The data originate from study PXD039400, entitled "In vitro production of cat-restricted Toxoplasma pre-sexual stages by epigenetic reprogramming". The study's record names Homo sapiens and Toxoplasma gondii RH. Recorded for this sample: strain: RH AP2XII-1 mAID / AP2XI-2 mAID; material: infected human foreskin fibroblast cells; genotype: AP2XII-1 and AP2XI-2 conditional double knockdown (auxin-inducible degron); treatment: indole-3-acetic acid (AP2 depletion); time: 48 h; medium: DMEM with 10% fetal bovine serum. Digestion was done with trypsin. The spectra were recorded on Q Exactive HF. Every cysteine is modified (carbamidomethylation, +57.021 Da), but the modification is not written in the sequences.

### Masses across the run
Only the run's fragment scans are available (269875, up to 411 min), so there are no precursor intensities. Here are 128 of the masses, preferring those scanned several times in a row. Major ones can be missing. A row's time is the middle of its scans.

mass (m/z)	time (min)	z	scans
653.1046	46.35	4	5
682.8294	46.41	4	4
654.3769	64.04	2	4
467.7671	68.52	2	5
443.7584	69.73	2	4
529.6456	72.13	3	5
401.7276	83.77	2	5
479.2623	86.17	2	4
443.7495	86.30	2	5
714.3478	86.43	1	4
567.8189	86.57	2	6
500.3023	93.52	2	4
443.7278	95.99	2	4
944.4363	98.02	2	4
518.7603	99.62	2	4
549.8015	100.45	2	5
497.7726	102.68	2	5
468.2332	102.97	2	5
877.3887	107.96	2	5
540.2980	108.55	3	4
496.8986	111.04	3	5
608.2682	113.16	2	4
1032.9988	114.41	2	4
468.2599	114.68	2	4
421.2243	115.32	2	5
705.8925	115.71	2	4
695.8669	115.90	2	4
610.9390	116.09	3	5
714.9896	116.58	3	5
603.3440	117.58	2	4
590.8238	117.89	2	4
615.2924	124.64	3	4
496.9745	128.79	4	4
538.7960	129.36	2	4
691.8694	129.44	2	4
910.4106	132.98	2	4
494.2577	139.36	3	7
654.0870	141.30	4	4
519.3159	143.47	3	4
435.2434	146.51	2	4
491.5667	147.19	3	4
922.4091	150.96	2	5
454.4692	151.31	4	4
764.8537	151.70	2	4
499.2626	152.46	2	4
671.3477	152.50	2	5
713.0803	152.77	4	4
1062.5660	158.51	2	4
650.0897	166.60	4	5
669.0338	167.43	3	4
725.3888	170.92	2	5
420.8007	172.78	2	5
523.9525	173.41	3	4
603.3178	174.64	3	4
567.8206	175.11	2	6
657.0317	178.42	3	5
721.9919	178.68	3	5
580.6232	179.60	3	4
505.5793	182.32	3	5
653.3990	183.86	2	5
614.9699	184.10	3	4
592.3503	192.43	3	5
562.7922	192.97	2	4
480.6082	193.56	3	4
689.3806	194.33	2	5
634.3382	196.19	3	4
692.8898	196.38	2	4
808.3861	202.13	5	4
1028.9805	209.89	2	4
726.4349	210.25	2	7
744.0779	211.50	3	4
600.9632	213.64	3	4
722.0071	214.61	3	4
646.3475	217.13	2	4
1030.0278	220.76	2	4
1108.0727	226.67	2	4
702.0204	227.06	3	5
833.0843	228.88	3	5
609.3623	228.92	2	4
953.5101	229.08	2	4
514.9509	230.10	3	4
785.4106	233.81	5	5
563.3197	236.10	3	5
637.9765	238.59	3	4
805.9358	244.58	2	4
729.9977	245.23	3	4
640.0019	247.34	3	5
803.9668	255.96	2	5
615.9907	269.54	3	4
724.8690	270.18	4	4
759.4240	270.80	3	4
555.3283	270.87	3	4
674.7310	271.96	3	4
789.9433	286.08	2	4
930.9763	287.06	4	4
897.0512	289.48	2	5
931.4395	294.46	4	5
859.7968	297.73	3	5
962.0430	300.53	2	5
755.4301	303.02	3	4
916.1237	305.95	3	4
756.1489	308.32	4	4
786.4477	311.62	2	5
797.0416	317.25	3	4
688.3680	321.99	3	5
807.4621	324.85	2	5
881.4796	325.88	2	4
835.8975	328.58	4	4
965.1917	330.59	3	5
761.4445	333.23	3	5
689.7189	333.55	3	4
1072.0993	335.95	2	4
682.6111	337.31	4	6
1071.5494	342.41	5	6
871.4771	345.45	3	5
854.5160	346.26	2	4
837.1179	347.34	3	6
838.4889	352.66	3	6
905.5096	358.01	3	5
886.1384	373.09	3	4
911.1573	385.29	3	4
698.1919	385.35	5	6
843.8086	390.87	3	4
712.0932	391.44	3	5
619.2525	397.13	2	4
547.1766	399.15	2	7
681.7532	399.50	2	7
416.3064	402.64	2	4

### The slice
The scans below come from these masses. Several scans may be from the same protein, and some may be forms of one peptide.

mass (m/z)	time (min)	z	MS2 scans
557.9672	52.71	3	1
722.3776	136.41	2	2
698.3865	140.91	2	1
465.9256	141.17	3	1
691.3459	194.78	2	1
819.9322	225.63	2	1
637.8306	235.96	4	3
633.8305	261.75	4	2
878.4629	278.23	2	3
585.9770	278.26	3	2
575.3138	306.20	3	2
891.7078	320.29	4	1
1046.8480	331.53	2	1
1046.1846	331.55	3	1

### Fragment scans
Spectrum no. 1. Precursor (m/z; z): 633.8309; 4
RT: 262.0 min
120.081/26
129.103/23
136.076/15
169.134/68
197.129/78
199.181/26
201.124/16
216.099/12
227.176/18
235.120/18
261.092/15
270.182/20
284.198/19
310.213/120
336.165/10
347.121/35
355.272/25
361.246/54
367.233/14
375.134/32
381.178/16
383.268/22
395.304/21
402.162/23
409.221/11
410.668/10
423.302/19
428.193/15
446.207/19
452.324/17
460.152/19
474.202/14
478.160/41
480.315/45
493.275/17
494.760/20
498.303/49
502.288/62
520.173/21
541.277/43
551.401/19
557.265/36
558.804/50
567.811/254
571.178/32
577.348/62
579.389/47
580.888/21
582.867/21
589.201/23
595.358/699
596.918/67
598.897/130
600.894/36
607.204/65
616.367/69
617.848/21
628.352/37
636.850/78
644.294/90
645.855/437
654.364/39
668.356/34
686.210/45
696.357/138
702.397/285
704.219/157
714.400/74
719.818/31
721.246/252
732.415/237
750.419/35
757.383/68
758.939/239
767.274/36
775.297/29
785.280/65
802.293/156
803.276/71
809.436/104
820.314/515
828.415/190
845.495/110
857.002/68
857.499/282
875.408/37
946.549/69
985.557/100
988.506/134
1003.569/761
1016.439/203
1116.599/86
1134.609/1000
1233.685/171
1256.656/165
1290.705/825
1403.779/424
Annotation: 129.103 (y1-18) | 169.134 (internal-VP-28) | 197.129 (internal-VP) | 199.181 (internal-LL-28) | 227.176 (internal-LL) | 235.120 (internal-HP) | 261.092 (internal-ME) | 270.182 (internal-LGV) | 284.198 (internal-LLG) | 310.213 (internal-PVL) | 336.165 (internal-PHT) | 347.121 (b4) | 361.246 (y3) | 375.134 (internal-MEN) | 383.268 (internal-VLLG) | 409.221 (internal-GTLH) | 460.152 (b5-18) | 474.202 (internal-MENV) | 478.160 (b5) | 498.303 (y4) | 502.288 (y9(2+)) | 558.804 (y10-18(2+)) | 567.811 (y10(2+)) | 577.348 (y5-18) | 579.389 (internal-PVLLGV) | 589.201 (b6-18) | 595.358 (y5) | 607.204 (b6) | 636.850 (y12-18(2+)) | 645.855 (y12(2+)) | 702.397 (y13(2+)) | 704.219 (b7-17) | 714.400 (y6-18) | 721.246 (b7) | 732.415 (y6) | 750.419 (y14-17(2+)) | 758.939 (y14(2+)) | 820.314 (b8) | 845.495 (y7) | 857.002 (y16(2+)) | 946.549 (y8) | 985.557 (y9-18) | 1003.569 (y9) | 1016.439 (b10) | 1116.599 (y10-18) | 1134.609 (y10) | 1233.685 (y11) | 1290.705 (y12) | 1403.779 (y13)
Sequence: SSGDMENVPVLLGVMGTLHPHTLK (99%)

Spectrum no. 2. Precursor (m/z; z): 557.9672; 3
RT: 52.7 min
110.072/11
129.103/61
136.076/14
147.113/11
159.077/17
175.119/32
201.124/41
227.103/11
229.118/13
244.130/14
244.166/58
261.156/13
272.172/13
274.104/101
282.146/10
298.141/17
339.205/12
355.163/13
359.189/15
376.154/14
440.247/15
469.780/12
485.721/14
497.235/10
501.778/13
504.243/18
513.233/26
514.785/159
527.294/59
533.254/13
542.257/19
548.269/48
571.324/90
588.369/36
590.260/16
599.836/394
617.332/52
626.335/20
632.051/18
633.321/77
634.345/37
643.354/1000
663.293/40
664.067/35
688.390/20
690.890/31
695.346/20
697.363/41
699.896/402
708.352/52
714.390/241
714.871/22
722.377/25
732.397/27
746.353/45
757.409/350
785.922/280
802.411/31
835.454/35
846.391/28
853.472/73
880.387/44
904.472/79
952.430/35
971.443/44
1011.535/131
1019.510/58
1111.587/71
Annotation: 159.077 (b2) | 175.119 (y1) | 201.124 (internal-LS) | 229.118 (internal-DL) | 274.104 (b3) | 513.233 (b6-18) | 514.785 (y10(2+)) | 571.324 (y11(2+)) | 599.836 (y12(2+)) | 617.332 (y6) | 634.345 (y13-18(2+)) | 643.354 (y13(2+)) | 690.890 (y14-18(2+)) | 697.363 (y7-17) | 699.896 (y14(2+)) | 714.390 (y7) | 757.409 (y15(2+)) | 785.922 (y16(2+)) | 853.472 (y8-17) | 1011.535 (y10-17)
Sequence: TGDLSGIGTRPGSAVQR (99%)

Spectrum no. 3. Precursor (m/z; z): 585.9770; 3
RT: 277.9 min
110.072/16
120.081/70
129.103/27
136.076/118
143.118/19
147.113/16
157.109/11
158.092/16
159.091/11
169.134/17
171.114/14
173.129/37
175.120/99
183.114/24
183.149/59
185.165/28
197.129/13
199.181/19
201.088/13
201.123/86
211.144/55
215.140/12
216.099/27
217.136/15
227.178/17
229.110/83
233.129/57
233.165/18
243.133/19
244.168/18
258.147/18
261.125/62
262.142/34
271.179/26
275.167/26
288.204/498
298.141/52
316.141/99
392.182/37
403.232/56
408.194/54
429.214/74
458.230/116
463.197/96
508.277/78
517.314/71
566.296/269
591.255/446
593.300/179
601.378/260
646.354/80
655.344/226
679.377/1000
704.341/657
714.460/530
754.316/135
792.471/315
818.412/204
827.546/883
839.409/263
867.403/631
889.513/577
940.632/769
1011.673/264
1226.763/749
Annotation: 120.081 (immonium F) | 136.076 (immonium Y) | 157.109 (y1-18) | 158.092 (y1-17) | 159.091 (immonium W) | 175.120 (y1) | 183.149 (a2) | 199.181 (internal-II-28) | 211.144 (b2) | 227.178 (internal-II) | 233.129 (internal-YP-28) | 261.125 (internal-YP) | 271.179 (y2-17) | 288.204 (y2) | 392.182 (internal-IYD) | 403.232 (y3) | 429.214 (b3) | 463.197 (internal-PW(+31.99)F) | 566.296 (y4) | 591.255 (internal-PW(+31.99)FQ) | 655.344 (y10-18(2+)) | 679.377 (y5) | 704.341 (b5) | 754.316 (internal-PW(+31.99)FQY) | 792.471 (y6) | 839.409 (a6) | 867.403 (b6) | 889.513 (y7)
Sequence: IPW(+31.99)FQYPIIYDIR (90%)

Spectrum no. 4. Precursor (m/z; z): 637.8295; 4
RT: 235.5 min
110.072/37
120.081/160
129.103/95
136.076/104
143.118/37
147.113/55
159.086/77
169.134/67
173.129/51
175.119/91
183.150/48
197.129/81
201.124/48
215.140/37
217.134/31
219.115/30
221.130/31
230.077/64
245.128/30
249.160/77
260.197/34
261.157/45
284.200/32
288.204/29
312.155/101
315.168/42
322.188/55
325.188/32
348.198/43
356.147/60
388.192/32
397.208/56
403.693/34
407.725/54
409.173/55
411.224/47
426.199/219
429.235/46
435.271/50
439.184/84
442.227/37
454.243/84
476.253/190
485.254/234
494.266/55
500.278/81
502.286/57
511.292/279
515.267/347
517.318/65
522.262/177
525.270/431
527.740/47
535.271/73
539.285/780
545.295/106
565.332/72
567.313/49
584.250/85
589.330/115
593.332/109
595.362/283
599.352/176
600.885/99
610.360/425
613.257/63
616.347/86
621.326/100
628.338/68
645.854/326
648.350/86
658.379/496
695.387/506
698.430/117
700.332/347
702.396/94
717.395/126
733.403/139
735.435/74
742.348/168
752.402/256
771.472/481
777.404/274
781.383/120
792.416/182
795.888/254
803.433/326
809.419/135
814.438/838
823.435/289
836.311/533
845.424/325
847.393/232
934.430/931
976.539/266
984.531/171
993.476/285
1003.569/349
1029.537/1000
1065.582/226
Against scan 1, the neutral mass is about 15.99 Da heavier. Recurring here: scan 1's y5, y9, y9(2+), y12(2+) and y13(2+). Shifted by that mass: scan 1's b8 to 836.311.
Annotation: 110.072 (immonium H) | 129.103 (y1-18) | 147.113 (y1) | 260.197 (y2) | 502.286 (y9(2+)) | 595.362 (y5) | 645.854 (y12(2+)) | 702.396 (y13(2+)) | 836.311 (b8) | 1003.569 (y9)
Sequence: SSGDM(+15.99)ENVPVLLGVMGTLHPHTLK (90%)

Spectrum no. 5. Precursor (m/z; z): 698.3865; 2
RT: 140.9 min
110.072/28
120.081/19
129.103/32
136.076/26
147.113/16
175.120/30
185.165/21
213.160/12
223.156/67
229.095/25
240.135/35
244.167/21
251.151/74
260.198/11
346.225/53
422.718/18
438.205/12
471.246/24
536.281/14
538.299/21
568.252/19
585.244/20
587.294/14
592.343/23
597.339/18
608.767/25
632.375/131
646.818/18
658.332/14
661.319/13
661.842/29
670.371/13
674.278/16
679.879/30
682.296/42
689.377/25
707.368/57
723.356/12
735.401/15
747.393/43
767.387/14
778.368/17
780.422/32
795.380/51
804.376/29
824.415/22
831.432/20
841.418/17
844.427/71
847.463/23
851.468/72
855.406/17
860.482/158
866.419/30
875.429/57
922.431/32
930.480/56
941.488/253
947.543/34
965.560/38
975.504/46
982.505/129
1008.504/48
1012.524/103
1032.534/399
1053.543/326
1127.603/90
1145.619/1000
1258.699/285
Annotation: 110.072 (immonium H) | 175.120 (y1) | 223.156 (a2) | 251.151 (b2) | 346.225 (b3-18) | 536.281 (b5) | 632.375 (y6) | 689.377 (p-18(2+)) | 747.393 (y7) | 860.482 (y8) | 975.504 (y9) | 1032.534 (y10) | 1127.603 (y11-18) | 1145.619 (y11) | 1258.699 (y12)
Sequence: HLLGDLDSLSAVR (99%)

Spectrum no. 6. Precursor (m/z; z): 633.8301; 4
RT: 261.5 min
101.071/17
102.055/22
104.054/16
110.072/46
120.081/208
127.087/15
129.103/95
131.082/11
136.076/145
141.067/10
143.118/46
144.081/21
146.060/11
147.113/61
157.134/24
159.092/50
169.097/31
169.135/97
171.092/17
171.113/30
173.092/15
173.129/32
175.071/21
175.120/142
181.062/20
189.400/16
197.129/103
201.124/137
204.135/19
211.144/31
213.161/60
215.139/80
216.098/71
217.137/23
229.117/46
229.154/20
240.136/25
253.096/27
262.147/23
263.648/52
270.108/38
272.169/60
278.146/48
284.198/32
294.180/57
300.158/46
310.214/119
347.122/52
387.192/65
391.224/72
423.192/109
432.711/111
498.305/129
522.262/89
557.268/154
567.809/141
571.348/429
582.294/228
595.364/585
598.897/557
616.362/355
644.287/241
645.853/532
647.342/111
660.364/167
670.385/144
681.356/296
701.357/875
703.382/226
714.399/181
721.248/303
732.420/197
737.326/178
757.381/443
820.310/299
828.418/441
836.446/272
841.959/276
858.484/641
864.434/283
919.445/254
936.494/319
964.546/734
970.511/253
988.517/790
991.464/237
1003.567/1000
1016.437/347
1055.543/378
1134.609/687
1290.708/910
Same precursor as scan 1. Recurring here: scan 1's y4, y5, y6, y9, y10, y10(2+), y12 and y12(2+).
Annotation: 102.055 (immonium E) | 104.054 (immonium M) | 110.072 (immonium H) | 129.103 (y1-18) | 147.113 (y1) | 175.071 (b2) | 284.198 (internal-LLG) | 310.214 (internal-PVL) | 347.122 (b4) | 498.305 (y4) | 567.809 (y10(2+)) | 595.364 (y5) | 645.853 (y12(2+)) | 714.399 (y6-18) | 721.248 (b7) | 732.420 (y6) | 820.310 (b8) | 1003.567 (y9) | 1016.437 (b10) | 1134.609 (y10) | 1290.708 (y12)
Sequence: SSGDMENVPVLLGVMGTLHPHTLK (99%)

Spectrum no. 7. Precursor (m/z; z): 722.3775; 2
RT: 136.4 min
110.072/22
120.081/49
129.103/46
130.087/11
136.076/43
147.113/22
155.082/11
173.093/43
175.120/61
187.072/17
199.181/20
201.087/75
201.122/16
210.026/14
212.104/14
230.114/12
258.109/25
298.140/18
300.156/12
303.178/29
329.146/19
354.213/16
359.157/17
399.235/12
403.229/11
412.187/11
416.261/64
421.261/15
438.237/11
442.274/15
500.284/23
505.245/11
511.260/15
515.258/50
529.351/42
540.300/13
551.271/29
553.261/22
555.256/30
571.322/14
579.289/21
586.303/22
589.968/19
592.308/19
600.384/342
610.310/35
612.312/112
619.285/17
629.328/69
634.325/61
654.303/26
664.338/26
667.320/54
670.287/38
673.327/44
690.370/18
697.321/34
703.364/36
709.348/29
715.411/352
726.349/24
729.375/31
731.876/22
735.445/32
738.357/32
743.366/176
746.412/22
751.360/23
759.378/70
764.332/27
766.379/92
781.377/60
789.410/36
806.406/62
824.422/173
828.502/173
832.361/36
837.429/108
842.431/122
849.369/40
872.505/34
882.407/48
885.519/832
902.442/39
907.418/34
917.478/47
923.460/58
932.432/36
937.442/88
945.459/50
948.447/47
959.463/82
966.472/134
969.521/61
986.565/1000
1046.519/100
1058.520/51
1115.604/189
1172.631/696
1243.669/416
Annotation: 173.093 (a2) | 175.120 (y1) | 187.072 (internal-GE) | 201.087 (b2) | 258.109 (internal-EAG) | 300.156 (internal-LDA) | 303.178 (y2) | 329.146 (b4) | 359.157 (internal-AGET) | 399.235 (y3-17) | 416.261 (y3) | 529.351 (y4) | 600.384 (y5) | 715.411 (y6) | 828.502 (y7) | 885.519 (y8) | 986.565 (y9) | 1115.604 (y10) | 1172.631 (y11) | 1243.669 (y12)
Sequence: AEAGETGLDALLQR (99%)

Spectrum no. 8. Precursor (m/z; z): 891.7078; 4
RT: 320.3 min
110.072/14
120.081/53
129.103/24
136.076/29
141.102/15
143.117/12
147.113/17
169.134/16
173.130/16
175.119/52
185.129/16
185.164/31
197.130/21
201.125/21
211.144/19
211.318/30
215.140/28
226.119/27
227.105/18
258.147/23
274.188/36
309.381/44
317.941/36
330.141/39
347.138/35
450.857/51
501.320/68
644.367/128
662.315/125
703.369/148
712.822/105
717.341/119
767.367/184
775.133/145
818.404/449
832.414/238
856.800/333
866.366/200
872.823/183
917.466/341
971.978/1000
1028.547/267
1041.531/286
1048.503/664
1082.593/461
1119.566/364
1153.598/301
Annotation: 120.081 (immonium F) | 173.130 (internal-VT-28) | 175.119 (y1) | 201.125 (internal-VT) | 226.119 (internal-PQ) | 227.105 (internal-PE) | 258.147 (internal-KE) | 274.188 (y2) | 501.320 (y5) | 703.369 (y7) | 818.404 (y8) | 917.466 (y9) | 971.978 (b17(2+)) | 1048.503 (y10) | 1119.566 (y11)
Sequence: EGIKESNPQKPEFMLVDLVTSTAMVDSDGGIVR selected as M+1 (90%)

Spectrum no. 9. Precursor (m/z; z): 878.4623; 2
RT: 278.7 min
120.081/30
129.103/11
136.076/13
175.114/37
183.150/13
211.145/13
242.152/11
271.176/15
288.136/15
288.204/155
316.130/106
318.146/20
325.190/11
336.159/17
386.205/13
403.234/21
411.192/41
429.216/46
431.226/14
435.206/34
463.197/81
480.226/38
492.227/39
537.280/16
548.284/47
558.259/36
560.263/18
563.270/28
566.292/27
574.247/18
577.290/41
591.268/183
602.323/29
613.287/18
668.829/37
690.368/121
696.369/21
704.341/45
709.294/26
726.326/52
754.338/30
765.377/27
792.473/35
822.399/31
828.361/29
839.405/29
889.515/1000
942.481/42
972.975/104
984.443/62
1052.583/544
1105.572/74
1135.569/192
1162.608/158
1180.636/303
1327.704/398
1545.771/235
Same neutral mass as scan 3, at another charge. Shared peaks include scan 3's b2, b3, b5, y2, y3, y4, y6 and y7.
Annotation: 120.081 (immonium F) | 136.076 (immonium Y) | 183.150 (a2) | 211.145 (b2) | 271.176 (y2-17) | 288.136 (internal-PW(+31.99)-28) | 288.204 (y2) | 316.130 (internal-PW(+31.99)) | 386.205 (y3-17) | 403.234 (y3) | 429.216 (b3) | 463.197 (internal-PW(+31.99)F) | 548.284 (y4-18) | 566.292 (y4) | 602.323 (internal-PIIYD) | 704.341 (b5) | 792.473 (y6) | 889.515 (y7) | 1052.583 (y8) | 1162.608 (y9-18) | 1180.636 (y9) | 1327.704 (y10) | 1545.771 (y11)
Sequence: IPW(+31.99)FQYPIIYDIR (90%)

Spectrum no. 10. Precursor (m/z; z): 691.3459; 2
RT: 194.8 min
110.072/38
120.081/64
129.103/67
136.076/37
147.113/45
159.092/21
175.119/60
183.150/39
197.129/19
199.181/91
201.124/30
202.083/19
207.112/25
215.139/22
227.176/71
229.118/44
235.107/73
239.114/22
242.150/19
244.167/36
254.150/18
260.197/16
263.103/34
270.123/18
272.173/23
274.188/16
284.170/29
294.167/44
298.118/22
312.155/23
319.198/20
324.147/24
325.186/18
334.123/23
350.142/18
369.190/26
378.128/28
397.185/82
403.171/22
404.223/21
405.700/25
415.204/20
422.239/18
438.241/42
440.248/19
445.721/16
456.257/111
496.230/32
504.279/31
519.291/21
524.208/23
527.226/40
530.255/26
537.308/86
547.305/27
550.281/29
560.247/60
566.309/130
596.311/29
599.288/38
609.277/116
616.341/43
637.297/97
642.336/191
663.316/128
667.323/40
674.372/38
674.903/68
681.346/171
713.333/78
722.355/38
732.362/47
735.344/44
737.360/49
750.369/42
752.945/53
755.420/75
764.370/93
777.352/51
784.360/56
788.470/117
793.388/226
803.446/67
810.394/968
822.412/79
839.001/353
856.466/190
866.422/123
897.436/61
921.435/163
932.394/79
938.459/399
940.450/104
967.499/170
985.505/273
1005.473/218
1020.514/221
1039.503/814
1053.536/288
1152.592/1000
Annotation: 110.072 (immonium H) | 129.103 (y1-18) | 147.113 (y1) | 159.092 (immonium W) | 201.124 (y2-17) | 270.123 (a2) | 298.118 (b2) | 319.198 (y3) | 369.190 (a3) | 397.185 (b3) | 438.241 (y4-18) | 456.257 (y4) | 642.336 (y5) | 722.355 (b6-18) | 755.420 (y6) | 856.466 (y7) | 967.499 (y8-18) | 985.505 (y8)
Sequence: (-17.03)-QWVETIWHTAK (90%)

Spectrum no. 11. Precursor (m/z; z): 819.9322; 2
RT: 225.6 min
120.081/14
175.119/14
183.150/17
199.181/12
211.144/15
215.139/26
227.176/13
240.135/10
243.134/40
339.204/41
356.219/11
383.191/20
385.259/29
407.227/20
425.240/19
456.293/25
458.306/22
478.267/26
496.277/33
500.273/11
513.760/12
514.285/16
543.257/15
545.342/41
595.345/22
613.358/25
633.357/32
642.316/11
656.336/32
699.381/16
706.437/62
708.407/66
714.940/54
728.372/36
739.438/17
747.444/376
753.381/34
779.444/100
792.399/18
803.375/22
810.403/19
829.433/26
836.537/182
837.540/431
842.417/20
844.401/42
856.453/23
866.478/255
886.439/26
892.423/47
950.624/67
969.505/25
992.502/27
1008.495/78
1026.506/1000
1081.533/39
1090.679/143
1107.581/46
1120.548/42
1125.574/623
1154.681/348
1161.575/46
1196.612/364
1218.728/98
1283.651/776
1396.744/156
Annotation: 175.119 (y1) | 199.181 (internal-LL-28) | 215.139 (a2) | 227.176 (internal-LL) | 243.134 (b2) | 356.219 (b3) | 425.240 (b4-18) | 458.306 (y4) | 496.277 (b5-18) | 513.760 (y9(2+)) | 514.285 (b5) | 545.342 (y5) | 595.345 (b6-18) | 613.358 (b6) | 708.407 (y6) | 779.444 (y7) | 842.417 (b8-18) | 866.478 (y8) | 1008.495 (y9-18) | 1026.506 (y9) | 1125.574 (y10) | 1196.612 (y11) | 1283.651 (y12)
Sequence: ELLSAVCSAYSGLLR (99%)

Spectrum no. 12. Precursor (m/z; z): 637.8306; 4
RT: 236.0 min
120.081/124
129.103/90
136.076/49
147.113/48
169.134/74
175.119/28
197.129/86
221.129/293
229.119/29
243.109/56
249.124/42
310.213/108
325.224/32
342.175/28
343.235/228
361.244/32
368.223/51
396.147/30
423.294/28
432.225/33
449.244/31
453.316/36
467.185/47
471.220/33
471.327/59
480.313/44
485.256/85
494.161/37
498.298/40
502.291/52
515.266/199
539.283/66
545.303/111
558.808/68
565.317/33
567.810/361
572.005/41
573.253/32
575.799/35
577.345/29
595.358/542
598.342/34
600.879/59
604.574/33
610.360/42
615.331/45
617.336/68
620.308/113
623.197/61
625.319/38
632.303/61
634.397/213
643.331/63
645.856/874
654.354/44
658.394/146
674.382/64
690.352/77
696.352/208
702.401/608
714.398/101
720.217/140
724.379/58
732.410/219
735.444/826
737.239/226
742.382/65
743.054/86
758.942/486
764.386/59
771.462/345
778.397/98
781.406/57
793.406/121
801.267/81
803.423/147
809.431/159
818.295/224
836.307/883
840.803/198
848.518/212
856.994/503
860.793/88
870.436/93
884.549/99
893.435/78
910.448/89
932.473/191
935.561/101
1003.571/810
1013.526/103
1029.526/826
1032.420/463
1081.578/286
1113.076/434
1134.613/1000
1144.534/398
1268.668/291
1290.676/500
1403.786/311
The same precursor as scan 4. Recurring here: that scan's b8, y1, y5, y9, y9(2+), y12(2+) and y13(2+).
Annotation: 129.103 (y1-18) | 147.113 (y1) | 169.134 (internal-VP-28) | 197.129 (internal-VP) | 310.213 (internal-PVL) | 343.235 (y3-18) | 361.244 (y3) | 423.294 (internal-PVLL) | 494.161 (b5) | 498.298 (y4) | 502.291 (y9(2+)) | 558.808 (y10-18(2+)) | 567.810 (y10(2+)) | 577.345 (y5-18) | 595.358 (y5) | 617.336 (y11(2+)) | 623.197 (b6) | 645.856 (y12(2+)) | 702.401 (y13(2+)) | 714.398 (y6-18) | 720.217 (b7-17) | 732.410 (y6) | 737.239 (b7) | 758.942 (y14(2+)) | 818.295 (b8-18) | 836.307 (b8) | 856.994 (y16(2+)) | 1003.571 (y9) | 1032.420 (b10) | 1134.613 (y10) | 1290.676 (y12) | 1403.786 (y13)
Sequence: SSGDM(+15.99)ENVPVLLGVMGTLHPHTLK (99%)
Probably mixed in: TKTDVLILPEEVEWIK, 3+, precursor 638.36. Ions: 771.462 (b7) | 884.549 (b8) | 932.473 (y7) | 1029.526 (y8)

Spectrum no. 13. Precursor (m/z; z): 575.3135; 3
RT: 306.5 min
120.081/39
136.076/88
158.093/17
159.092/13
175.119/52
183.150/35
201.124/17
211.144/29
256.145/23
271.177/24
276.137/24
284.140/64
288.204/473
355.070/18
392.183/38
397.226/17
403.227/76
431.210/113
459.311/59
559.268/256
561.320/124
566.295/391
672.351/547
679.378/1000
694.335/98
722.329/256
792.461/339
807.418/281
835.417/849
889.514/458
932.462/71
Relative to scan 3, this peptide measures about 31.99 Da lighter. The peaks in common include scan 3's b2, y1, y2, y3, y4, y5, y6 and y7. Moved by the same mass: that scan's b3 to 397.226, b5 to 672.351, b6 to 835.417.
Annotation: 120.081 (immonium F) | 136.076 (immonium Y) | 158.093 (y1-17) | 159.092 (immonium W) | 175.119 (y1) | 183.150 (a2) | 211.144 (b2) | 256.145 (internal-PW-28) | 271.177 (y2-17) | 276.137 (internal-FQ) | 284.140 (internal-PW) | 288.204 (y2) | 392.183 (internal-IYD) | 397.226 (b3) | 403.227 (y3) | 431.210 (internal-PWF) | 559.268 (internal-PWFQ) | 566.295 (y4) | 672.351 (b5) | 679.378 (y5) | 722.329 (internal-PWFQY) | 792.461 (y6) | 807.418 (a6) | 835.417 (b6) | 889.514 (y7) | 932.462 (b7)
Sequence: IPWFQYPIIYDIR (99%)

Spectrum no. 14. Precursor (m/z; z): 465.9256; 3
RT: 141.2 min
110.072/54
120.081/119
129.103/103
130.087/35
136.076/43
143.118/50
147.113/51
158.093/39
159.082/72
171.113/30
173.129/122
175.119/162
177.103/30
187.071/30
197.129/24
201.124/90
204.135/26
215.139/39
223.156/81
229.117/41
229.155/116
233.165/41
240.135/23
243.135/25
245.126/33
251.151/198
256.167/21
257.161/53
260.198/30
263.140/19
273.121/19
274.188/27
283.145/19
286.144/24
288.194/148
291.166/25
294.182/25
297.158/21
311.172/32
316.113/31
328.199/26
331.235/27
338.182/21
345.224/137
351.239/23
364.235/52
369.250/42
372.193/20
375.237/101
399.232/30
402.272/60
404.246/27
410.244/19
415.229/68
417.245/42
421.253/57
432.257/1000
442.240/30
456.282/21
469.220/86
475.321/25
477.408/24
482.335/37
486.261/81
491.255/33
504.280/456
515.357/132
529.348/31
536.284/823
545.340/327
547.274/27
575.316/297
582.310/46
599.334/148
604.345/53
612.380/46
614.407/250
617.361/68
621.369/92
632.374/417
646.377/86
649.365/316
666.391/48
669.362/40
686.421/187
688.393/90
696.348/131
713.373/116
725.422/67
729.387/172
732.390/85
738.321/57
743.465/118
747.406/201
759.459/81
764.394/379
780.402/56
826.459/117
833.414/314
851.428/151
Same neutral mass as scan 5, in a different charge state and at about the same time. The peaks in common include scan 5's b2, b5, y1, y6 and y7.
Annotation: 110.072 (immonium H) | 143.118 (internal-LG-28) | 158.093 (y1-17) | 171.113 (internal-LG) | 173.129 (internal-SL-28) | 175.119 (y1) | 201.124 (internal-SL) | 223.156 (a2) | 229.117 (internal-DL) | 251.151 (b2) | 257.161 (y2-17) | 274.188 (y2) | 328.199 (y3-17) | 345.224 (y3) | 364.235 (b3) | 415.229 (y4-17) | 421.253 (b4) | 432.257 (y4) | 536.284 (b5) | 545.340 (y5) | 621.369 (a6) | 632.374 (y6) | 649.365 (b6) | 729.387 (y7-18) | 747.406 (y7) | 764.394 (b7) | 833.414 (b8-18) | 851.428 (b8)
Sequence: HLLGDLDSLSAVR (99%)

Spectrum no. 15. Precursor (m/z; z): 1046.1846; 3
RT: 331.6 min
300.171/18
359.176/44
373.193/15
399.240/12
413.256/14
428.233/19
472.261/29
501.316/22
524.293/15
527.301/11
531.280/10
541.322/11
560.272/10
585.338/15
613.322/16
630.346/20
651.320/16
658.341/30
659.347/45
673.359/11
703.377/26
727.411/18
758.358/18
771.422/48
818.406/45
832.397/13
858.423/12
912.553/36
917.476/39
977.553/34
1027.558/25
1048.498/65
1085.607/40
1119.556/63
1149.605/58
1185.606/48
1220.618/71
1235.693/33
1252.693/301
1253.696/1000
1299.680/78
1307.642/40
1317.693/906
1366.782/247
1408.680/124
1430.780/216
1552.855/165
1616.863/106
Annotation: 501.316 (y5) | 560.272 (y11(2+)) | 651.320 (b11(2+)) | 703.377 (y7) | 758.358 (b13(2+)) | 818.406 (y8) | 917.476 (y9) | 1048.498 (y10) | 1119.556 (y11) | 1220.618 (y12) | 1307.642 (y13) | 1408.680 (y14)
Sequence: ESNPQKPEFMLVDLVTSTAMVDSDGGIVR selected as M+1 (90%)

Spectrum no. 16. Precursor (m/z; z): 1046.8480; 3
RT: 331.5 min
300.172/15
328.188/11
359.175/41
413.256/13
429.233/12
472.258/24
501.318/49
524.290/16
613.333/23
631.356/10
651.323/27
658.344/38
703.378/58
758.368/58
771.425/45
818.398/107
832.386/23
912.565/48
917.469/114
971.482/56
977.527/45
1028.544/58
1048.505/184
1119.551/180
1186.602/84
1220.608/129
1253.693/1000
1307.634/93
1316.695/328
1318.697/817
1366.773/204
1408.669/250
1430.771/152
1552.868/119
Annotation: 328.188 (internal-LVD) | 501.318 (y5) | 651.323 (b11(2+)) | 703.378 (y7) | 758.368 (b13(2+)) | 818.398 (y8) | 917.469 (y9) | 1048.505 (y10) | 1119.551 (y11) | 1220.608 (y12) | 1307.634 (y13) | 1408.669 (y14)
Sequence: ESNPQKPEFMLVDLVTSTAMVDSDGGIVR selected as M+3 (65%) or ESN(+0.98)PQKPEFMLVDLVTSTAMVDSDGGIVR selected as M+2 (20%)
Deamidation and a 13C precursor both add about 1 Da.

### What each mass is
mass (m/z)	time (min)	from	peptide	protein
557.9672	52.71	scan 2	TGDLSGIGTRPGSAVQR	Uncharacterized protein (B9QM74)
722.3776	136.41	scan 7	AEAGETGLDALLQR	Uncharacterized protein (B9QM74)
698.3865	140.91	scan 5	HLLGDLDSLSAVR	Uncharacterized protein (B9QM74)
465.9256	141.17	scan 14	HLLGDLDSLSAVR	Uncharacterized protein (B9QM74)
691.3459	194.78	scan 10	(-17.03)-QWVETIWHTAK	Uncharacterized protein (B9QM74)
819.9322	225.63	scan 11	ELLSAVCSAYSGLLR	Uncharacterized protein (B9QM74)
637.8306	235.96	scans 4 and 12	SSGDM(+15.99)ENVPVLLGVMGTLHPHTLK	phenylalanine--tRNA ligase (A0A7J6JV48)
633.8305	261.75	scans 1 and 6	SSGDMENVPVLLGVMGTLHPHTLK	phenylalanine--tRNA ligase (A0A7J6JV48)
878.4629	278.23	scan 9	IPW(+31.99)FQYPIIYDIR	PHB2
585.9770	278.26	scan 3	IPW(+31.99)FQYPIIYDIR	PHB2
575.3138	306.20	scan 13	IPWFQYPIIYDIR	PHB2
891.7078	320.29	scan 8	EGIKESNPQKPEFMLVDLVTSTAMVDSDGGIVR selected as M+1	Uncharacterized protein (B9QM74)
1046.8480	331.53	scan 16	ESNPQKPEFMLVDLVTSTAMVDSDGGIVR selected as M+3 (uncertain)	Uncharacterized protein (B9QM74)
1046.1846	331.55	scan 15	ESNPQKPEFMLVDLVTSTAMVDSDGGIVR selected as M+1	Uncharacterized protein (B9QM74)

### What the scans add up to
- Scans 2, 5, 7, 8, 10, 11, 14, 15 and 16: 7 peptides of Uncharacterized protein (BN1205_106920, B9QM74, Toxoplasma gondii). These scans cover residues 74-104, 236-263, 342-352 and 354-386 of its 418 residues.